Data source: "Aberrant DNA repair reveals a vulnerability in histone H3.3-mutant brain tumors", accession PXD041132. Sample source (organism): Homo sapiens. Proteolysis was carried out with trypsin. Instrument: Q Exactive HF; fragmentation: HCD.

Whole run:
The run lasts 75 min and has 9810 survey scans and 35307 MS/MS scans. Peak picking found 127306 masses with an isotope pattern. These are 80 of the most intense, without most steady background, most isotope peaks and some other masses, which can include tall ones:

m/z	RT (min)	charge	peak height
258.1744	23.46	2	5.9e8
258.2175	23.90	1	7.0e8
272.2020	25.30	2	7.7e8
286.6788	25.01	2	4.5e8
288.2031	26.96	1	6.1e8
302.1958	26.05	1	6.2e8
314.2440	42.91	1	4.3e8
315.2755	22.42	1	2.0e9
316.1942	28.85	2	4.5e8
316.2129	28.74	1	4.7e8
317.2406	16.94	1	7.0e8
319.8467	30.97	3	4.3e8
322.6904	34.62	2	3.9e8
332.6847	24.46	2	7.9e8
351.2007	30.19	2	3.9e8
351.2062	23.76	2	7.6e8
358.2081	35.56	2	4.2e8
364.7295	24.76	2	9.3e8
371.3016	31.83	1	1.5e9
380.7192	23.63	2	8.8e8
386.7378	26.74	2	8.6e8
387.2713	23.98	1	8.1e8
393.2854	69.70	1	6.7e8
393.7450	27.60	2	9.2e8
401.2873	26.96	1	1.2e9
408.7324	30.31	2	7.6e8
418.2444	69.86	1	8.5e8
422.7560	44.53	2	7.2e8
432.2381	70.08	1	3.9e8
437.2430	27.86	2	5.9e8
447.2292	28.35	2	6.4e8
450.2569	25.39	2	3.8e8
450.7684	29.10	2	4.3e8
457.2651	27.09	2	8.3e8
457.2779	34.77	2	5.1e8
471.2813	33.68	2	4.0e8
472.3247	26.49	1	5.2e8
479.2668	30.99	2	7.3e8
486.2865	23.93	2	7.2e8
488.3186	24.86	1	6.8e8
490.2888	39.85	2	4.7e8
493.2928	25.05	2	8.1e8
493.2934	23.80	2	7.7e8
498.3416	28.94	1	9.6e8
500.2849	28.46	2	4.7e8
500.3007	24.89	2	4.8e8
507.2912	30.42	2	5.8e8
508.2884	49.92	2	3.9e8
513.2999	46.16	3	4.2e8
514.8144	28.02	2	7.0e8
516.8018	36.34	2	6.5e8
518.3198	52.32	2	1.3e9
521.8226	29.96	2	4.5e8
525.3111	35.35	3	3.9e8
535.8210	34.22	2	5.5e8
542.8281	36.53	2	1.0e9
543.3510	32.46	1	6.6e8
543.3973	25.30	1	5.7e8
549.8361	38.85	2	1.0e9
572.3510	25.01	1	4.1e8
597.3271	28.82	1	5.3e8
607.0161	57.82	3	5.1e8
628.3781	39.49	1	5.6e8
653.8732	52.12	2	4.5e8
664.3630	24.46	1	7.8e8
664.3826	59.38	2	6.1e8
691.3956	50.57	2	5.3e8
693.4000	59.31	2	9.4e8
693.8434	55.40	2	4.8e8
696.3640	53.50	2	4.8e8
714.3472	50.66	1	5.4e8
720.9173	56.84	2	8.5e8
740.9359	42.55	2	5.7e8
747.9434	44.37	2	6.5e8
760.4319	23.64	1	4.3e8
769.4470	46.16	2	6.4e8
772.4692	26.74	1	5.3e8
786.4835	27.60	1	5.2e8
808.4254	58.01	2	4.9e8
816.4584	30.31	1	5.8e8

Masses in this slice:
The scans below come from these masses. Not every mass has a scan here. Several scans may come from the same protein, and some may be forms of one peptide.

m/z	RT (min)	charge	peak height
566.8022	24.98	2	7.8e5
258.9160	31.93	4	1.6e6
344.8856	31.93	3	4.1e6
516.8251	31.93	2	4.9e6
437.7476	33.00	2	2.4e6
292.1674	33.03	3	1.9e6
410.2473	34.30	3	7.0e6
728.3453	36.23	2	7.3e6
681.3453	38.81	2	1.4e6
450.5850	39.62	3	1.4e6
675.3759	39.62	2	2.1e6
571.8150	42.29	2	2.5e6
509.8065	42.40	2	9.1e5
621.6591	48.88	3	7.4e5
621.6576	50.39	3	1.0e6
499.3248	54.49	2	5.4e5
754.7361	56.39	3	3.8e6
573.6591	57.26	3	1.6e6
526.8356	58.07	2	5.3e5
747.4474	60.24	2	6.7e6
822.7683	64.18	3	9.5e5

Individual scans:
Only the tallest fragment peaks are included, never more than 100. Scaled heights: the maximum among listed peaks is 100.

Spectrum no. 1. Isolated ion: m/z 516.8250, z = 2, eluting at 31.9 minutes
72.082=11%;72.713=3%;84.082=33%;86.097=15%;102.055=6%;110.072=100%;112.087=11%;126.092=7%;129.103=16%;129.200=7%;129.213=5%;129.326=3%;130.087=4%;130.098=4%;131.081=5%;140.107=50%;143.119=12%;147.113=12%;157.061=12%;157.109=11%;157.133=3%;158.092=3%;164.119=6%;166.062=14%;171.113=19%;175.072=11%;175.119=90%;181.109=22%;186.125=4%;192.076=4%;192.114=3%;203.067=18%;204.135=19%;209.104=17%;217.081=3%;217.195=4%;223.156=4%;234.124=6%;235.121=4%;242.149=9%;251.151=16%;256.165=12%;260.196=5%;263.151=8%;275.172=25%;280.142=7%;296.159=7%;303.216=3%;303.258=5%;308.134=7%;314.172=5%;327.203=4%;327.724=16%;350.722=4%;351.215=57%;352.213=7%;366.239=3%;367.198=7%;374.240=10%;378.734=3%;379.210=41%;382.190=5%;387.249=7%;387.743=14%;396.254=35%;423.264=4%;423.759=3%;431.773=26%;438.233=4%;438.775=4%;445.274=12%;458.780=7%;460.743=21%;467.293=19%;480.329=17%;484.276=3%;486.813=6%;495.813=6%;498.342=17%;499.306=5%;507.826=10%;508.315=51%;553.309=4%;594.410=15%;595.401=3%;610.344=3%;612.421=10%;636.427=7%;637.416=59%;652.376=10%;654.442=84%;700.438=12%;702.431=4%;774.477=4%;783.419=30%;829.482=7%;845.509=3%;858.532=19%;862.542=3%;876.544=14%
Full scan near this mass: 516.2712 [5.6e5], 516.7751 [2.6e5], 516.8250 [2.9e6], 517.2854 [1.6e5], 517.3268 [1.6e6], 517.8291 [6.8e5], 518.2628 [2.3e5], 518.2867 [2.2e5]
Top candidate: VAAHPILRR [99%]
What each peak is: 72.082 (Imm-V); 86.097 (Imm-L/I); 110.072 (Imm-H); 112.087 (Imm-R-NH3); 143.119 (a2); 157.109 (y1-H2O); 158.092 (y1-NH3); 171.113 (b2); 175.119 (y1); 181.109 (internal-AH-CO); 209.104 (internal-AH); 235.121 (internal-HP); 242.149 (b3); 280.142 (internal-AAH); 327.724 (y5++); 351.215 (a4); 379.210 (b4); 387.743 (y6-NH3++); 396.254 (y6++); 423.264 (y7-NH3++); 431.773 (y7++); 458.780 (y8-NH3++); 467.293 (y8++); 480.329 (internal-PILR); 508.315 (p-NH3++); 637.416 (y5-NH3); 654.442 (y5); 702.431 (b7); 774.477 (y6-NH3); 845.509 (y7-NH3); 858.532 (b8); 862.542 (y7)

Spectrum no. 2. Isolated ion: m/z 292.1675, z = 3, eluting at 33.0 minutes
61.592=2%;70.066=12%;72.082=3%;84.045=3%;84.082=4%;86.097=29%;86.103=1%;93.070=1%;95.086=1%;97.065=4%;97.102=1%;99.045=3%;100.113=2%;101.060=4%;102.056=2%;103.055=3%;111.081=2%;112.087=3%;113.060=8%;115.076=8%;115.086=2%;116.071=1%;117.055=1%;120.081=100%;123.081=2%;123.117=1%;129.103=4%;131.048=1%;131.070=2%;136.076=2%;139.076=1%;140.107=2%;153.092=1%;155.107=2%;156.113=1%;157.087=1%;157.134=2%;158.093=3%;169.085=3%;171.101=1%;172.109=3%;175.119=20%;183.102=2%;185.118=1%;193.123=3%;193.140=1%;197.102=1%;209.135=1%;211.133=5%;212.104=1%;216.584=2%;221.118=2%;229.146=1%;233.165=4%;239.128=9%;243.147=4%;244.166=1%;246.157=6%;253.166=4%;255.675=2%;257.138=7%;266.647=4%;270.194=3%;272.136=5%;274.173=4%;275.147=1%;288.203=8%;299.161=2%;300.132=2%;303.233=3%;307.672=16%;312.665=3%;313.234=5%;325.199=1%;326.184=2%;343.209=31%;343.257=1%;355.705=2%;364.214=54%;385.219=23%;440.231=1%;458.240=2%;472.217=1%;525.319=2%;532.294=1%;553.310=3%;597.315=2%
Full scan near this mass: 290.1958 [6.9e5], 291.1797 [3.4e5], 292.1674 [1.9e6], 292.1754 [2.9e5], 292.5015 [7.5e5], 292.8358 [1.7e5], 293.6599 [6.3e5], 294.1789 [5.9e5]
Top candidate: FLRDPAR [99%]
What each peak is: 70.066 (Imm-P); 86.097 (Imm-L/I); 112.087 (Imm-R-NH3); 120.081 (Imm-F); 158.093 (y1-NH3); 172.109 (y3++); 175.119 (y1); 209.135 (b3++); 233.165 (a2); 243.147 (b2-H2O); 246.157 (y2); 266.647 (b4++); 270.194 (internal-LR); 272.136 (internal-RD); 299.161 (y5-NH3++); 307.672 (y5++); 325.199 (y3-H2O); 326.184 (y3-NH3); 343.209 (y3); 355.705 (y6-NH3++); 364.214 (y6++); 385.219 (internal-LRD); 440.231 (y4-H2O); 458.240 (y4); 532.294 (b4); 597.315 (y5-NH3)

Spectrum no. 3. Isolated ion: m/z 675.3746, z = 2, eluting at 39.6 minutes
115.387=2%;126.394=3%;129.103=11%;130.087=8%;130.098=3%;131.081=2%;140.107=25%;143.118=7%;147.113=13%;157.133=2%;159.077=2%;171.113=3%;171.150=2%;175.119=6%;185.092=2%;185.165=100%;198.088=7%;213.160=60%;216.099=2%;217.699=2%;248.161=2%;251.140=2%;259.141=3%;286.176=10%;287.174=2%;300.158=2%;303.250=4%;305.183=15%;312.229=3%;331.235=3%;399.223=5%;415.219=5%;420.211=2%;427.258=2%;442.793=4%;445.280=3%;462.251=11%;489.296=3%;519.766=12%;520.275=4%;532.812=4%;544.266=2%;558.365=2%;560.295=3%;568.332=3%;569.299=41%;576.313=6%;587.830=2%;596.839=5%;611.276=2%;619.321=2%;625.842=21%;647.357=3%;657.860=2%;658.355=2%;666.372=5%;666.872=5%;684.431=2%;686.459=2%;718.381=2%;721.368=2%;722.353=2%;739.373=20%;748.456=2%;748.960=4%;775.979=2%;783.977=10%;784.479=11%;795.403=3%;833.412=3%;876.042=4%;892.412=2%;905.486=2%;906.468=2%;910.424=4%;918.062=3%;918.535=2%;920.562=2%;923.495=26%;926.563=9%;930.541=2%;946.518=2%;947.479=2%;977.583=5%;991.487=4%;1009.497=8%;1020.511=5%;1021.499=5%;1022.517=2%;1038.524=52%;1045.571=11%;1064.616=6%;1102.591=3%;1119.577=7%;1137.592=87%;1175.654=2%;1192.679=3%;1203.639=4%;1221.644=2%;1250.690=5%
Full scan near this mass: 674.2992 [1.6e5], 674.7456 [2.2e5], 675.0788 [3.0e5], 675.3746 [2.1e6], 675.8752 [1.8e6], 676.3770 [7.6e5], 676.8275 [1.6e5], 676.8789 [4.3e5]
Top candidate: VIVDK[Propionyl]YRDGTK [90%]
What each peak is: 129.103 (y1-H2O); 130.087 (y1-NH3); 131.081 (internal-GT-CO); 147.113 (y1); 159.077 (internal-GT); 185.165 (a2); 213.160 (b2); 248.161 (y2); 287.174 (y3-H2O); 300.158 (internal-DK[Propionyl]); 305.183 (y3); 312.229 (b3); 399.223 (internal-VDK[Propionyl]); 420.211 (y4); 427.258 (b4); 462.251 (y7++); 519.766 (y8++); 560.295 (y9-H2O++); 569.299 (y9++); 576.313 (y5); 619.321 (internal-DK[Propionyl]YR); 625.842 (y10++); 666.372 (p-H2O++); 666.872 (p-H2O++ 13C); 721.368 (y6-H2O); 722.353 (y6-NH3); 739.373 (y6); 905.486 (y7-H2O); 906.468 (y7-NH3); 923.495 (y7); 930.541 (b7); 1020.511 (y8-H2O); 1021.499 (y8-NH3); 1038.524 (y8); 1045.571 (b8); 1102.591 (b9); 1119.577 (y9-H2O); 1137.592 (y9); 1203.639 (b10)

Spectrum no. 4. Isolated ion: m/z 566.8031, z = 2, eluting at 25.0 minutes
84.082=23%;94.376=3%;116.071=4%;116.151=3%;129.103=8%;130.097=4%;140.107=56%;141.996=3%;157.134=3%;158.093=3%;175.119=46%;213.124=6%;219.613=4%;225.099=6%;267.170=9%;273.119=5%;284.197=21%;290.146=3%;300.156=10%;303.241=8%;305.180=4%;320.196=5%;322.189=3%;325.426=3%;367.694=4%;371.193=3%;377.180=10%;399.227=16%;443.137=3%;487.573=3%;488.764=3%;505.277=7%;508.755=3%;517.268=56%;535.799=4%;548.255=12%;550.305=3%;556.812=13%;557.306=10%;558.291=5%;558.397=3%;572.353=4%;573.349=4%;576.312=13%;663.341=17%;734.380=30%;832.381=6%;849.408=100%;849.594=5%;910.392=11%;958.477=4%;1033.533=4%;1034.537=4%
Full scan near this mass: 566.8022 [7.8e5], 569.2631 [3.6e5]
Top candidate: VK[Propionyl]DASAKSDR [90%]
What each peak is: 84.082 (Imm-K-NH3); 158.093 (y1-NH3); 175.119 (y1); 267.170 (b2-NH3); 273.119 (y2-NH3); 284.197 (b2); 290.146 (y2); 300.156 (internal-K[Propionyl]D); 367.694 (y7++); 371.193 (internal-K[Propionyl]DA); 377.180 (y3); 399.227 (b3); 505.277 (y4); 508.755 (y9-NH3++); 517.268 (y9++); 558.291 (p-NH3++); 576.312 (y5); 663.341 (y6); 734.380 (y7); 832.381 (y8-NH3); 849.408 (y8); 958.477 (b9); 1033.533 (y9); 1034.537 (y9 13C)

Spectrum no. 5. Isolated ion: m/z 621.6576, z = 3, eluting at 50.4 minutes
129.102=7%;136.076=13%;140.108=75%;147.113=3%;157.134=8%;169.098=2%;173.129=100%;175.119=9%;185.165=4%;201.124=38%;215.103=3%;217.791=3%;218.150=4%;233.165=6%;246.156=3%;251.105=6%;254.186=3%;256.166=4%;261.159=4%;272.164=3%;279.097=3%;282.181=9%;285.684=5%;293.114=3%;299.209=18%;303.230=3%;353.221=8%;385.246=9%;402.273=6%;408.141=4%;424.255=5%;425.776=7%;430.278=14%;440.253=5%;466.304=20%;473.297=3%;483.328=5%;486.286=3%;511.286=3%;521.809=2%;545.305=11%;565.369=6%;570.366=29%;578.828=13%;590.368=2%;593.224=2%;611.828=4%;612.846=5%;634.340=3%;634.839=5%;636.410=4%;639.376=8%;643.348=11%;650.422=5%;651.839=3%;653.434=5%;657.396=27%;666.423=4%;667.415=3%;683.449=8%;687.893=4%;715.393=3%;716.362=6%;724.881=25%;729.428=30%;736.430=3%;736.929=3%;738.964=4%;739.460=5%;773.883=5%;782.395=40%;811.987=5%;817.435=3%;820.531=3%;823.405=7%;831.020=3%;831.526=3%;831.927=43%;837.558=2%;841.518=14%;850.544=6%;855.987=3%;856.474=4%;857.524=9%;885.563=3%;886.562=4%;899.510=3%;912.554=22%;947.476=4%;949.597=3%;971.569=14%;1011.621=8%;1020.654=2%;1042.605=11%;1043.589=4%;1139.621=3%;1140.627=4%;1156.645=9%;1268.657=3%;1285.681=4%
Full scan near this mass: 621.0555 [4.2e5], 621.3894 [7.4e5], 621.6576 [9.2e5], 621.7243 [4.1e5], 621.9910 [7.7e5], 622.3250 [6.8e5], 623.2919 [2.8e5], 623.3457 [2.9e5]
Top candidate: SLVDYENANKALDK[Propionyl]AR [90%]
What each peak is: 136.076 (Imm-Y); 173.129 (a2); 175.119 (y1); 201.124 (b2); 215.103 (internal-VD); 246.156 (y2); 251.105 (internal-DY-CO); 256.166 (internal-K[Propionyl]A); 279.097 (internal-DY); 282.181 (b3-H2O); 293.114 (internal-YE); 408.141 (internal-DYE); 430.278 (y3); 486.286 (y8++); 521.809 (y9++); 545.305 (y4); 578.828 (y10++); 634.340 (y11-H2O++); 634.839 (y11-NH3++); 643.348 (y11++); 716.362 (y12-NH3++); 724.881 (y12++); 729.428 (y6); 773.883 (y13-NH3++); 782.395 (y13++); 831.927 (y14++); 857.524 (y7); 971.569 (y8); 1042.605 (y9); 1139.621 (y10-NH3); 1140.627 (y10-NH3 13C); 1156.645 (y10); 1268.657 (y11-NH3); 1285.681 (y11)

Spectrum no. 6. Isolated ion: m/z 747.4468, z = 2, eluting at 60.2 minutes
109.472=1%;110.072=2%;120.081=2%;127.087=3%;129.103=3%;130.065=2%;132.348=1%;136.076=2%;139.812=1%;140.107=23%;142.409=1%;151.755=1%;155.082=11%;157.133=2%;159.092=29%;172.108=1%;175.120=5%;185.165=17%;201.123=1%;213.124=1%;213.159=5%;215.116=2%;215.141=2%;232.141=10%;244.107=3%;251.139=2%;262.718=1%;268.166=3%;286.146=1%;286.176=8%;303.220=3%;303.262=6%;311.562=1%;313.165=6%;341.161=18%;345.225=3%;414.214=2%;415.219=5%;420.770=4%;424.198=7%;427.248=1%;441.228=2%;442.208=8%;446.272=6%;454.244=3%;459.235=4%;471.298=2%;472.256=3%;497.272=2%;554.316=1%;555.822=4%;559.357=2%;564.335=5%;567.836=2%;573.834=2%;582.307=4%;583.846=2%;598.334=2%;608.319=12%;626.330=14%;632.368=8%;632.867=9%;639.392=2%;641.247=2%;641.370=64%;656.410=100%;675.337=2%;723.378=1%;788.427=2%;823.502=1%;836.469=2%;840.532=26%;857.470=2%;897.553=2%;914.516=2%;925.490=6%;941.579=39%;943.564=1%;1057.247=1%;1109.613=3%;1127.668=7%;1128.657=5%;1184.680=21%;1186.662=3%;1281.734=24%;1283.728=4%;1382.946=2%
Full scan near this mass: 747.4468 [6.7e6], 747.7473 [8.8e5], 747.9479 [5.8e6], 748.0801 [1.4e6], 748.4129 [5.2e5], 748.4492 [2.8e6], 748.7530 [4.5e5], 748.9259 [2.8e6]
Top candidate: LVPGWTK[Propionyl]PITIGR [90%]
What each peak is: 127.087 (internal-PG-CO); 155.082 (internal-PG); 159.092 (Imm-W); 175.120 (y1); 185.165 (a2); 213.159 (b2); 215.116 (y2-NH3); 215.141 (internal-IT); 232.141 (y2); 244.107 (internal-GW); 268.166 (internal-TK[Propionyl]-H2O); 286.176 (internal-TK[Propionyl]); 341.161 (internal-PGW); 345.225 (y3); 420.770 (y7++); 442.208 (internal-PGWT); 446.272 (y4); 454.244 (internal-WTK[Propionyl]-H2O); 471.298 (y8++); 472.256 (internal-WTK[Propionyl]); 555.822 (y9-NH3++); 559.357 (y5); 564.335 (y9++); 626.330 (internal-PGWTK[Propionyl]); 632.368 (y11-H2O++); 632.867 (y11-H2O++ 13C); 641.370 (y11++); 656.410 (y6); 823.502 (y7-NH3); 840.532 (y7); 941.579 (y8); 1127.668 (y9); 1184.680 (y10); 1281.734 (y11)

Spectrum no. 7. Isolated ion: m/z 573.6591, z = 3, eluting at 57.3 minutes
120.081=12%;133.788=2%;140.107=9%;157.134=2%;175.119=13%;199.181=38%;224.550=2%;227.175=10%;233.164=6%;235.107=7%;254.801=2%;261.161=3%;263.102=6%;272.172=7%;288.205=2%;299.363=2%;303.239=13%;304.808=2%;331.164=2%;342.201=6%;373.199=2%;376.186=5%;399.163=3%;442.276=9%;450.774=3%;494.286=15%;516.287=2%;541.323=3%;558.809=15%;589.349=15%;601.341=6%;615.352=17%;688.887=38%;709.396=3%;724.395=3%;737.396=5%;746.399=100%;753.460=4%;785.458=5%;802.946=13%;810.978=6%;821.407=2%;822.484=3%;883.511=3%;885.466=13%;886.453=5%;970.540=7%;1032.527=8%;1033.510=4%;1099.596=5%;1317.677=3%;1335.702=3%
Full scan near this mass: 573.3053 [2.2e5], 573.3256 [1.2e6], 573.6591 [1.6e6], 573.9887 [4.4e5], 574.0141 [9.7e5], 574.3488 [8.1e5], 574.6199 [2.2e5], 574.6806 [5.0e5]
Top candidate: LIDFLESGK[Propionyl]TNLRR isolated at M+1 [90%]
What each peak is: 120.081 (Imm-F); 175.119 (y1); 199.181 (a2); 227.175 (b2); 233.164 (internal-FL-CO); 235.107 (internal-DF-CO); 261.161 (internal-FL); 263.102 (internal-DF); 342.201 (b3); 376.186 (internal-IDF); 450.774 (y7++); 494.286 (y8++); 541.323 (y4-NH3); 558.809 (y9++); 615.352 (y10++); 688.887 (y11++); 737.396 (y12-H2O++); 746.399 (y12++); 802.946 (y13++); 883.511 (y7-NH3); 970.540 (y8-NH3); 1099.596 (y9-NH3)

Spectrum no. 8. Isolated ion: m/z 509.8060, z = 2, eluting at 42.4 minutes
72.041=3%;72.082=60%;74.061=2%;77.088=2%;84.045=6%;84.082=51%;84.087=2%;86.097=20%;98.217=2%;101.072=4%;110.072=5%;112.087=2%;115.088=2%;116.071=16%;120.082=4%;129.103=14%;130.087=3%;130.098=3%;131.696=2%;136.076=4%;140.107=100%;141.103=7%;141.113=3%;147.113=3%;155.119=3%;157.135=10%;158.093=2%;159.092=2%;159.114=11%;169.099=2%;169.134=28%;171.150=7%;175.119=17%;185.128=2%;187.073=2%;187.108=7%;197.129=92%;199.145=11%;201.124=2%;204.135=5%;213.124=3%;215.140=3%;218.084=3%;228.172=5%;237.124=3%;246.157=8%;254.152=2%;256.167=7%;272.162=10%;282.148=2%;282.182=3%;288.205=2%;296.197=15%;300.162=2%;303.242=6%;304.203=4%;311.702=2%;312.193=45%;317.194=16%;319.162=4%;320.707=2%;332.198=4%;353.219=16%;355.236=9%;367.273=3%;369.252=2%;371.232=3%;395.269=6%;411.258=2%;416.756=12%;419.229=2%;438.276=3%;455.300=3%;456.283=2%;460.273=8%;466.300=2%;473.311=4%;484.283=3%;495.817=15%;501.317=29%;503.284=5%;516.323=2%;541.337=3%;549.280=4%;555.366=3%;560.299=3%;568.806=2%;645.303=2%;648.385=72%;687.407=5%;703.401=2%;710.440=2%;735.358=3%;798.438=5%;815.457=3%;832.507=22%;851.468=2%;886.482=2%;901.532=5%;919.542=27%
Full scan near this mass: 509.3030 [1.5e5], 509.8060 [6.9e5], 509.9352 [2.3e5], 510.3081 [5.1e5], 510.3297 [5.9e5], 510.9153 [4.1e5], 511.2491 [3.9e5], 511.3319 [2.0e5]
Top candidate: VSK[Propionyl]FK[Propionyl]AAR [90%]
What each peak is: 72.082 (Imm-V); 112.087 (Imm-R-NH3); 120.082 (Imm-F); 158.093 (y1-NH3); 159.114 (a2); 169.099 (b2-H2O); 175.119 (y1); 187.108 (b2); 246.157 (y2); 317.194 (y3); 353.219 (b3-H2O); 371.232 (b3); 416.756 (y6++); 419.229 (internal-SK[Propionyl]F); 460.273 (y7++); 501.317 (y4); 516.323 (internal-K[Propionyl]FK[Propionyl]); 648.385 (y5); 832.507 (y6); 901.532 (y7-H2O); 919.542 (y7)

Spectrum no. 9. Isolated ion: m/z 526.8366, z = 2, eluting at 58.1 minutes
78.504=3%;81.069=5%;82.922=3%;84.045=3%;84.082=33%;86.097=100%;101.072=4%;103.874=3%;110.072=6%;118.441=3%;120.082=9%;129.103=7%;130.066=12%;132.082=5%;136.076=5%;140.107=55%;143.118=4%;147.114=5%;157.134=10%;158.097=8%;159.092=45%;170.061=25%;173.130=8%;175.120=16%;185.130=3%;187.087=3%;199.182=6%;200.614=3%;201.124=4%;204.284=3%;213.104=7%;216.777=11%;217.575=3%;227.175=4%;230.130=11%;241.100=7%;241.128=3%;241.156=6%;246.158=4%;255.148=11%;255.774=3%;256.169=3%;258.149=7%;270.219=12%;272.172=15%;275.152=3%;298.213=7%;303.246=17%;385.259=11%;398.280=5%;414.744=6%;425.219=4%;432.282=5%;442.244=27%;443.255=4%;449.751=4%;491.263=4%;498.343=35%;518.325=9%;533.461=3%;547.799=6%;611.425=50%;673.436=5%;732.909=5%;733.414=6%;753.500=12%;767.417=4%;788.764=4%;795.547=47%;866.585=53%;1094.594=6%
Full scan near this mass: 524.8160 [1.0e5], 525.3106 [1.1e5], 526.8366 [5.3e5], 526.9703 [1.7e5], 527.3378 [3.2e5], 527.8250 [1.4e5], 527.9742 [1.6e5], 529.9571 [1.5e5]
Top candidate: WAK[Propionyl]IILPR [90%]
What each peak is: 86.097 (Imm-L/I); 159.092 (Imm-W); 175.120 (y1); 199.182 (internal-II-CO); 227.175 (internal-II); 230.130 (a2); 255.148 (y2-NH3); 256.169 (internal-AK[Propionyl]); 270.219 (internal-K[Propionyl]I-CO); 272.172 (y2); 298.213 (internal-K[Propionyl]I); 385.259 (y3); 398.280 (y6++); 425.219 (b3-NH3); 442.244 (b3); 498.343 (y4); 518.325 (p-NH3++); 611.425 (y5); 795.547 (y6); 866.585 (y7)

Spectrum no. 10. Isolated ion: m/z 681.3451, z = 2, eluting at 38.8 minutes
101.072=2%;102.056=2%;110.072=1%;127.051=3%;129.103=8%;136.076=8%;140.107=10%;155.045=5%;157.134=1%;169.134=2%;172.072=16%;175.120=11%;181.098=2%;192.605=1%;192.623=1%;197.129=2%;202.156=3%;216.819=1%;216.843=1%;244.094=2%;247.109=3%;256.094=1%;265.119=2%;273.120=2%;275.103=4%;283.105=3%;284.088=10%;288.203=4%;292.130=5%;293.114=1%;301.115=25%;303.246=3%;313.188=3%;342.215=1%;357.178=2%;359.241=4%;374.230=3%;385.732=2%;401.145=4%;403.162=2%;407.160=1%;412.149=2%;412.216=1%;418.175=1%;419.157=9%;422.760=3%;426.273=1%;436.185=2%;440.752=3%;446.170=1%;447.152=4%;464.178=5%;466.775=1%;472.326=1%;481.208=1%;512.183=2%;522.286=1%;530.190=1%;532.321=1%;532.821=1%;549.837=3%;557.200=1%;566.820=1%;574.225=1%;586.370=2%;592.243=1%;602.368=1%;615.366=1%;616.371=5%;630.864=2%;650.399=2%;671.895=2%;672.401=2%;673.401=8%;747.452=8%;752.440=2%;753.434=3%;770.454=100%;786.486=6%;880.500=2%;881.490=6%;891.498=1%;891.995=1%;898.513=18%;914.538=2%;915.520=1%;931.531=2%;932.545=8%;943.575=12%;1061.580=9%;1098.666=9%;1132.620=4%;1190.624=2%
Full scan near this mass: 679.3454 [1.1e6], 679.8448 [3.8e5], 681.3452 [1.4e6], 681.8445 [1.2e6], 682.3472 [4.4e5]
Top candidate: GNEYQPSNIK[Propionyl]R [90%]
What each peak is: 101.072 (Imm-Q); 102.056 (Imm-E); 136.076 (Imm-Y); 155.045 (b2-NH3); 172.072 (b2); 175.120 (y1); 244.094 (internal-NE); 265.119 (internal-EY-CO); 273.120 (a3); 275.103 (internal-EY-H2O); 283.105 (b3-H2O); 284.088 (b3-NH3); 292.130 (internal-YQ); 293.114 (internal-EY); 301.115 (b3); 342.215 (y2-NH3); 359.241 (y2); 385.732 (y6++); 407.160 (internal-NEY); 436.185 (a4); 440.752 (y7-H2O++); 446.170 (b4-H2O); 447.152 (b4-NH3); 464.178 (b4); 472.326 (y3); 522.286 (y8-H2O++); 574.225 (b5-H2O); 586.370 (y4); 592.243 (b5); 673.401 (y5); 752.440 (y6-H2O); 753.434 (y6-NH3); 770.454 (y6); 880.500 (y7-H2O); 881.490 (y7-NH3); 898.513 (y7); 1061.580 (y8); 1190.624 (y9)

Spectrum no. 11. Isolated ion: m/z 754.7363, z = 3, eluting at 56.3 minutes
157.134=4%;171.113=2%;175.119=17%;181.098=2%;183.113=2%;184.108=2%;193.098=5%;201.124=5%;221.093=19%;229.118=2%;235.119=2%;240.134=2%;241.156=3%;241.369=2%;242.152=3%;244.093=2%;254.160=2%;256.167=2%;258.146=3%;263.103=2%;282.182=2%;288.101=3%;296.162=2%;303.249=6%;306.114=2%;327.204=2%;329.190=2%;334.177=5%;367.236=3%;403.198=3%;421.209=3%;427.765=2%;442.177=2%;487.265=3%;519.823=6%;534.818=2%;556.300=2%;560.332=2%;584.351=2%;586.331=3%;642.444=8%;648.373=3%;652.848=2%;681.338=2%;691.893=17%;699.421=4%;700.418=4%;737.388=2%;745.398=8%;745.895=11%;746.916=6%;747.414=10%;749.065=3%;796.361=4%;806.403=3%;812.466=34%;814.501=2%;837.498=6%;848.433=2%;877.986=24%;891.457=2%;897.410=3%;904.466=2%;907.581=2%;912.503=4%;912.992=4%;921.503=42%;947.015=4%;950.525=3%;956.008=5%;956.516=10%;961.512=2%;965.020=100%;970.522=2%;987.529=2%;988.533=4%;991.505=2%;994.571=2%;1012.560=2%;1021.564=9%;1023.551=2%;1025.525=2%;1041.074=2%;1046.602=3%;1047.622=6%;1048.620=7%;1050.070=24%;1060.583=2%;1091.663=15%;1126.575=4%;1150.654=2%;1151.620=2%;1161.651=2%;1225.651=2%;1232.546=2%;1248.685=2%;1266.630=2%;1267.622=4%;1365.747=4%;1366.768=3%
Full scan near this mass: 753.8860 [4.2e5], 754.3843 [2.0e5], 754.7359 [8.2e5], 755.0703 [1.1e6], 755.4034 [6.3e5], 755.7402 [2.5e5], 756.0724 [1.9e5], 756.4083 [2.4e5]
Top candidate: YGISSMIQSQEK[Propionyl]PDRVLVR [90%]
What each peak is: 171.113 (internal-GI); 175.119 (y1); 183.113 (internal-IS-H2O); 193.098 (a2); 201.124 (internal-IS); 221.093 (b2); 240.134 (internal-GIS-H2O); 242.152 (internal-IQ); 258.146 (internal-GIS); 282.182 (internal-K[Propionyl]P); 288.101 (internal-SSM-H2O); 306.114 (internal-SSM); 334.177 (b3); 403.198 (b4-H2O); 421.209 (b4); 427.765 (y7++); 519.823 (y8++); 584.351 (y9++); 642.444 (y5); 648.373 (y10++); 691.893 (y11++); 746.916 (y12-H2O++); 747.414 (y12-NH3++); 749.065 (p-NH3+++); 812.466 (y13++); 837.498 (y7-NH3); 877.986 (y14++); 912.503 (y15-H2O++); 912.992 (y15-NH3++); 921.503 (y15++); 956.008 (y16-H2O++); 956.516 (y16-H2O++ 13C); 965.020 (y16++); 1012.560 (y17-H2O++); 1021.564 (y17++); 1041.074 (y18-H2O++); 1050.070 (y18++); 1150.654 (y9-NH3); 1365.747 (y11-NH3)

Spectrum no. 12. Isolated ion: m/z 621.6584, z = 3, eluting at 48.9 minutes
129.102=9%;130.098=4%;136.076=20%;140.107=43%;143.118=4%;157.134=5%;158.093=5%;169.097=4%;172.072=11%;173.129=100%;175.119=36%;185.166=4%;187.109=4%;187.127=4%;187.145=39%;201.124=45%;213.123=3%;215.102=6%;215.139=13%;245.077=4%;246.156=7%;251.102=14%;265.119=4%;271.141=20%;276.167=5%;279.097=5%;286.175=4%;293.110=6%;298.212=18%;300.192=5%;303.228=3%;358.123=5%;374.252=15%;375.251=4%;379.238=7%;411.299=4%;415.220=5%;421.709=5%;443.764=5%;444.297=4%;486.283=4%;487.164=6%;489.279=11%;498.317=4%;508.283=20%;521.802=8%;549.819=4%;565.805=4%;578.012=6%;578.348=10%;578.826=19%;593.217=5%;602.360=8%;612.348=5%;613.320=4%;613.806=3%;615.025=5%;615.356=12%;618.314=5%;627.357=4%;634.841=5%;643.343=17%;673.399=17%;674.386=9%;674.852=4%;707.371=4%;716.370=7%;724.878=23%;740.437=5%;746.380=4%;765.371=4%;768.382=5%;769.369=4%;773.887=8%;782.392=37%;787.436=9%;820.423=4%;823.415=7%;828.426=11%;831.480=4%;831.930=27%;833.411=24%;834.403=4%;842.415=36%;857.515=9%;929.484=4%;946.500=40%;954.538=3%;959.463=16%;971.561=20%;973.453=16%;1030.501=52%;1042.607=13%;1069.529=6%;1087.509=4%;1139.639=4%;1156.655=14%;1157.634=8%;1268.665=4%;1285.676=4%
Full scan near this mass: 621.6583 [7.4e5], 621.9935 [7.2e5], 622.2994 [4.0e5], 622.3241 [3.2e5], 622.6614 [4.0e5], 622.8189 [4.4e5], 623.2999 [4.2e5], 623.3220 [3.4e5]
The same precursor as scan 5. A modification may sit on another residue here, which would move the fragments between the two sites. Shared peaks include that scan's y9++, y10, y10++, y11, y11++, y12++, y13++ and y14++.
Top candidate: SLVDYENANK[Propionyl]ALDKAR [90%]
What each peak is: 136.076 (Imm-Y); 158.093 (y1-NH3); 173.129 (a2); 175.119 (y1); 187.109 (internal-VD-CO); 201.124 (b2); 215.102 (internal-VD); 246.156 (y2); 251.102 (internal-DY-CO); 279.097 (internal-DY); 300.192 (b3); 374.252 (y3); 415.220 (b4); 486.283 (y8++); 489.279 (y4); 521.802 (y9++); 578.826 (y10++); 602.360 (y5); 634.841 (y11-NH3++); 643.343 (y11++); 673.399 (y6); 716.370 (y12-NH3++); 724.878 (y12++); 773.887 (y13-NH3++); 782.392 (y13++); 823.415 (y14-NH3++); 831.930 (y14++); 857.515 (y7); 954.538 (y8-NH3); 971.561 (y8); 1042.607 (y9); 1156.655 (y10); 1268.665 (y11-NH3); 1285.676 (y11)

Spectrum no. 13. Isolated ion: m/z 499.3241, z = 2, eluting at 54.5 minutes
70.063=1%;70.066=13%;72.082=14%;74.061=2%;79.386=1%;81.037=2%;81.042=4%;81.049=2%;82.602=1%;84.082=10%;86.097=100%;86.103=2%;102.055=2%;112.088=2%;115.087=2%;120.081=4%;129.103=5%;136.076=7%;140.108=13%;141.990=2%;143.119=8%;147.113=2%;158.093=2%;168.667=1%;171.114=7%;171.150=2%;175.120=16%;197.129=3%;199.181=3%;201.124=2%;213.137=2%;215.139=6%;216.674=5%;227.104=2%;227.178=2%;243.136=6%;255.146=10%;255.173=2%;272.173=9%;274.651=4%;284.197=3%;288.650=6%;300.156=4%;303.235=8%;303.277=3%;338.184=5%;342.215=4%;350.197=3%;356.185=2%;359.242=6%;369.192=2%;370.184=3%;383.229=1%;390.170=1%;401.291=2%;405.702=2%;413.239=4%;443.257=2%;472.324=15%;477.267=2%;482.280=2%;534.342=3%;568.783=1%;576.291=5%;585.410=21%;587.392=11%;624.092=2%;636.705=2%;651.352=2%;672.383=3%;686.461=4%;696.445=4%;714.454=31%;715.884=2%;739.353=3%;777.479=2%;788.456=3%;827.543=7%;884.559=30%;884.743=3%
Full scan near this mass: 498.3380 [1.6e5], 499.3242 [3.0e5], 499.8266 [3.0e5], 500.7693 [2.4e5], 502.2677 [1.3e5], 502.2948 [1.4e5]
Top candidate: IGIEIIK[Propionyl]R [90%]
What each peak is: 86.097 (Imm-L/I); 102.055 (Imm-E); 112.088 (Imm-R-NH3); 143.119 (a2); 158.093 (y1-NH3); 171.114 (b2); 175.120 (y1); 199.181 (internal-II-CO); 215.139 (internal-IE-CO); 227.178 (internal-II); 243.136 (internal-IE); 284.197 (b3); 300.156 (internal-GIE); 342.215 (y2-NH3); 359.242 (y2); 413.239 (b4); 472.324 (y3); 585.410 (y4); 696.445 (y5-H2O); 714.454 (y5); 827.543 (y6); 884.559 (y7)

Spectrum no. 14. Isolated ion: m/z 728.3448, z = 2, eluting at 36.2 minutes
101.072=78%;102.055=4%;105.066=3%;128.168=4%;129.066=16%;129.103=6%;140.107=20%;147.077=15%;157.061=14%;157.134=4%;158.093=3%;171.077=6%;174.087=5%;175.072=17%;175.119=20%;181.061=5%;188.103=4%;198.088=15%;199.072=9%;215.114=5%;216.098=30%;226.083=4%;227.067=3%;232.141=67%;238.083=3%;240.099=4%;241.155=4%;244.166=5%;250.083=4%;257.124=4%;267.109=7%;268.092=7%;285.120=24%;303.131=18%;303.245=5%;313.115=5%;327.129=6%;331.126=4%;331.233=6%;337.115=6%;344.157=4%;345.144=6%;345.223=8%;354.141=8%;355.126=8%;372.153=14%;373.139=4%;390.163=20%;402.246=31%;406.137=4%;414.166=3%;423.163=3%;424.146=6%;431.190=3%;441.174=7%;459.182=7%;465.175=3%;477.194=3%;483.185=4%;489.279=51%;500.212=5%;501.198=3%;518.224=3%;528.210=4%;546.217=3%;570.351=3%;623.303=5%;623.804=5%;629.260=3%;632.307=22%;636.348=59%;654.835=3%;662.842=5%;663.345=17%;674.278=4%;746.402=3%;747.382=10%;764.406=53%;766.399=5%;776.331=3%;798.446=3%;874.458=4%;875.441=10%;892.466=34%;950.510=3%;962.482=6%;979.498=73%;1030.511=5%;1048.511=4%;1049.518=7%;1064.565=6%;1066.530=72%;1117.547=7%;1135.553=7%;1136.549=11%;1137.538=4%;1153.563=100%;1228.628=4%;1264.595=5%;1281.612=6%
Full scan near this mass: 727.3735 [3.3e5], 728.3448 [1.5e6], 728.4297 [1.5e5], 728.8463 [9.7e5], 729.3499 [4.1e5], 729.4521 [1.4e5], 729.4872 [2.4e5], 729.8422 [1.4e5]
Top candidate: SSQSSSQQFSGIGR [99%]
What each peak is: 101.072 (Imm-Q); 147.077 (a2); 157.061 (b2-H2O); 158.093 (y1-NH3); 175.072 (b2); 175.119 (y1); 188.103 (internal-SQ-CO); 198.088 (internal-SQ-H2O); 215.114 (y2-NH3); 216.098 (internal-SQ); 232.141 (y2); 257.124 (internal-QQ); 285.120 (b3-H2O); 303.131 (b3); 344.157 (internal-SQQ); 345.223 (y3); 372.153 (b4-H2O); 373.139 (b4-NH3); 390.163 (b4); 402.246 (y4); 431.190 (internal-SSQQ); 459.182 (b5-H2O); 477.194 (b5); 489.279 (y5); 546.217 (b6-H2O); 632.307 (y12-H2O++); 636.348 (y6); 674.278 (b7-H2O); 746.402 (y7-H2O); 747.382 (y7-NH3); 764.406 (y7); 874.458 (y8-H2O); 875.441 (y8-NH3); 892.466 (y8); 979.498 (y9); 1048.511 (y10-H2O); 1066.530 (y10); 1135.553 (y11-H2O); 1153.563 (y11); 1264.595 (y12-NH3); 1281.612 (y12)

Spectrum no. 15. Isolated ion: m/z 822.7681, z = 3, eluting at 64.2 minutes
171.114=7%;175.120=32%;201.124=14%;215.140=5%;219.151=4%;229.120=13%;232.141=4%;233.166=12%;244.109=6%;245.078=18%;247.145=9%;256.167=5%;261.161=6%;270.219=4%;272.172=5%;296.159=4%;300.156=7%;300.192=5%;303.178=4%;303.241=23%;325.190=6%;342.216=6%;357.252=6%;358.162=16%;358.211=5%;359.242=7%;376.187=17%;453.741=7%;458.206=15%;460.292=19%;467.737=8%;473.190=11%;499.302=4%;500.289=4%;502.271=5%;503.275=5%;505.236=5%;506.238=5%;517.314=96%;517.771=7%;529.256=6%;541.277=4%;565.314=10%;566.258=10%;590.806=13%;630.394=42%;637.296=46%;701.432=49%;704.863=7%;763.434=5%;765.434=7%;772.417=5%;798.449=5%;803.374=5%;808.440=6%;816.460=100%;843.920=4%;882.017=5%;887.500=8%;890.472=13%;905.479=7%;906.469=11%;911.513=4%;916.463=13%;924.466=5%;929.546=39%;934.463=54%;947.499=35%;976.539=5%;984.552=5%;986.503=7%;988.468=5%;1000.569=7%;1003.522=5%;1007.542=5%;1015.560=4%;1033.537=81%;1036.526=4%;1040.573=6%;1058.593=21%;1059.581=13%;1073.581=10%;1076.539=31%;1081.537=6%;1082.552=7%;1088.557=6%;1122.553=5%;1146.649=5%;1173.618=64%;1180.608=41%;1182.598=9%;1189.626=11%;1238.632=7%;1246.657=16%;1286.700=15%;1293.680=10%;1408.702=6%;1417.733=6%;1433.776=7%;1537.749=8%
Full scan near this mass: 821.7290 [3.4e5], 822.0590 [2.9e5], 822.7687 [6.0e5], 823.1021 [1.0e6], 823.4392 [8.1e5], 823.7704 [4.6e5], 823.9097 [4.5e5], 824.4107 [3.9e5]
Top candidate: VAEEHAPSIVFIDEIDAIGTK[Propionyl]R [90%]
What each peak is: 171.114 (b2); 175.120 (y1); 201.124 (internal-SI); 219.151 (internal-VF-CO); 229.120 (internal-ID); 233.166 (internal-FI-CO); 245.078 (internal-DE); 247.145 (internal-VF); 261.161 (internal-FI); 300.156 (b3); 300.192 (internal-SIV); 342.216 (y2-NH3); 358.162 (internal-IDE); 359.242 (y2); 376.187 (internal-FID); 460.292 (y3); 467.737 (b9++); 473.190 (internal-DEID); 499.302 (y4-H2O); 500.289 (y4-NH3); 517.314 (y4); 566.258 (b5); 590.806 (b11++); 630.394 (y5); 637.296 (b6); 701.432 (y6); 704.863 (b13++); 798.449 (y7-H2O); 803.374 (b8-H2O); 816.460 (y7); 906.469 (a9); 916.463 (b9-H2O); 929.546 (y8); 934.463 (b9); 1033.537 (b10); 1040.573 (y9-H2O); 1058.593 (y9); 1173.618 (y10); 1180.608 (b11); 1286.700 (y11); 1293.680 (b12); 1408.702 (b13); 1433.776 (y12); 1537.749 (b14)

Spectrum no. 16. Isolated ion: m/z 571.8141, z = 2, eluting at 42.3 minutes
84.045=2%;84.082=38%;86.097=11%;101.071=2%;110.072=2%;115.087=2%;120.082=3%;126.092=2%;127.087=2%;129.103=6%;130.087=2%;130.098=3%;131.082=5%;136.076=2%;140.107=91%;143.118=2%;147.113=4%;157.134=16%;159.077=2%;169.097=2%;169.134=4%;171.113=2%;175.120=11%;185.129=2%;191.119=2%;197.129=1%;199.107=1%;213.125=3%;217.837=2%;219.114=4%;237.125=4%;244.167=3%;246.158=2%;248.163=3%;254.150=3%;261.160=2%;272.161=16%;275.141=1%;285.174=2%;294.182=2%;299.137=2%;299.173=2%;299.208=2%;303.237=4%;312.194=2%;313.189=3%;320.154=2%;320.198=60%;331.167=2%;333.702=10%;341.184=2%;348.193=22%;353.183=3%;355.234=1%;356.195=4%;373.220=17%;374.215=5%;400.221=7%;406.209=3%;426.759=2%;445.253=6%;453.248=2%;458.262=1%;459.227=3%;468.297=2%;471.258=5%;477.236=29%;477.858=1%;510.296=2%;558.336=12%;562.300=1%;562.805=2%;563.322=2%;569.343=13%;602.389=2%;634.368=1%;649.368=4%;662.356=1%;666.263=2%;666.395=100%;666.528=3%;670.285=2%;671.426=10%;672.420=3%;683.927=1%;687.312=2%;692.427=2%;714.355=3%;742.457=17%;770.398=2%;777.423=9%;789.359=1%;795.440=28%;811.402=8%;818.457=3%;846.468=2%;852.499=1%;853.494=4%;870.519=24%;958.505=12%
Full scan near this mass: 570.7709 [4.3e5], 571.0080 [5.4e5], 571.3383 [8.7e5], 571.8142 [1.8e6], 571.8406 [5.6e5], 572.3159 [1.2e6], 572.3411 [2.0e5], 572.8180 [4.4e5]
Top candidate: K[Propionyl]YEPPVPTR [90%]
What each peak is: 84.045 (Imm-E-H2O); 136.076 (Imm-Y); 157.134 (a1); 169.134 (internal-PV-CO); 171.113 (internal-PT-CO); 175.120 (y1); 197.129 (internal-PV); 199.107 (internal-PT); 285.174 (y5++); 294.182 (internal-PPV); 320.198 (a2); 331.167 (b2-NH3); 333.702 (y6++); 348.193 (b2); 356.195 (y3-NH3); 373.220 (y3); 459.227 (b3-H2O); 477.236 (b3); 569.343 (y5); 649.368 (y6-NH3); 666.395 (y6); 777.423 (y7-H2O); 795.440 (y7); 958.505 (y8)

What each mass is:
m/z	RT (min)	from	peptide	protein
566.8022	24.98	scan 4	VK[Propionyl]DASAKSDR	SNX6
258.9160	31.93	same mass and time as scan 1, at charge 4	VAAHPILRR	SNX6
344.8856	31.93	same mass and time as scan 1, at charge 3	VAAHPILRR	SNX6
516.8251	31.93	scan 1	VAAHPILRR	SNX6
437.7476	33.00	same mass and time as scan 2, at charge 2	FLRDPAR	METTL2A
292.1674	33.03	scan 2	FLRDPAR	METTL2A
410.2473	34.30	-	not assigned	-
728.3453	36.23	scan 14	SSQSSSQQFSGIGR	DDX17
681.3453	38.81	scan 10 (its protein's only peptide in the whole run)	GNEYQPSNIK[Propionyl]R	MRPL34 (rests on one peptide)
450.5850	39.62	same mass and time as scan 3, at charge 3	VIVDK[Propionyl]YRDGTK	CNP
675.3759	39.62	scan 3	VIVDK[Propionyl]YRDGTK	CNP
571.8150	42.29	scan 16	K[Propionyl]YEPPVPTR	PSMC1
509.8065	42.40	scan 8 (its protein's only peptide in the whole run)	VSK[Propionyl]FK[Propionyl]AAR	URI1 (rests on one peptide)
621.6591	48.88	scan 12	SLVDYENANK[Propionyl]ALDKAR	SNX6
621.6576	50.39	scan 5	SLVDYENANKALDK[Propionyl]AR	SNX6
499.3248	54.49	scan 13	IGIEIIK[Propionyl]R	HSPD1
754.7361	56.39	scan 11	YGISSMIQSQEK[Propionyl]PDRVLVR	DARS1
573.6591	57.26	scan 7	LIDFLESGK[Propionyl]TNLRR isolated at M+1	DDX17
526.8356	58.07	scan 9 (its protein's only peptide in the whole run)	WAK[Propionyl]IILPR	IAH1 (rests on one peptide)
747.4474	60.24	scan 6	LVPGWTK[Propionyl]PITIGR	IDH2
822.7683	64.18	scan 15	VAEEHAPSIVFIDEIDAIGTK[Propionyl]R	PSMC1

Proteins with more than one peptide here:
- Scans 1, 4, 5 and 12: 3 peptides of Sorting nexin-6 (SNX6, Q9UNH7). These scans cover residues 151-159, 224-233 and 316-331 of its 406 residues.
- Scans 7 and 14: 2 peptides of Probable ATP-dependent RNA helicase DDX17 (DDX17, Q92841). These scans cover residues 305-318 and 671-684 of its 729 residues.
- Scans 15 and 16: 2 peptides of 26S proteasome regulatory subunit 4 (PSMC1, P62191). These scans cover residues 24-32 and 273-294 of its 440 residues.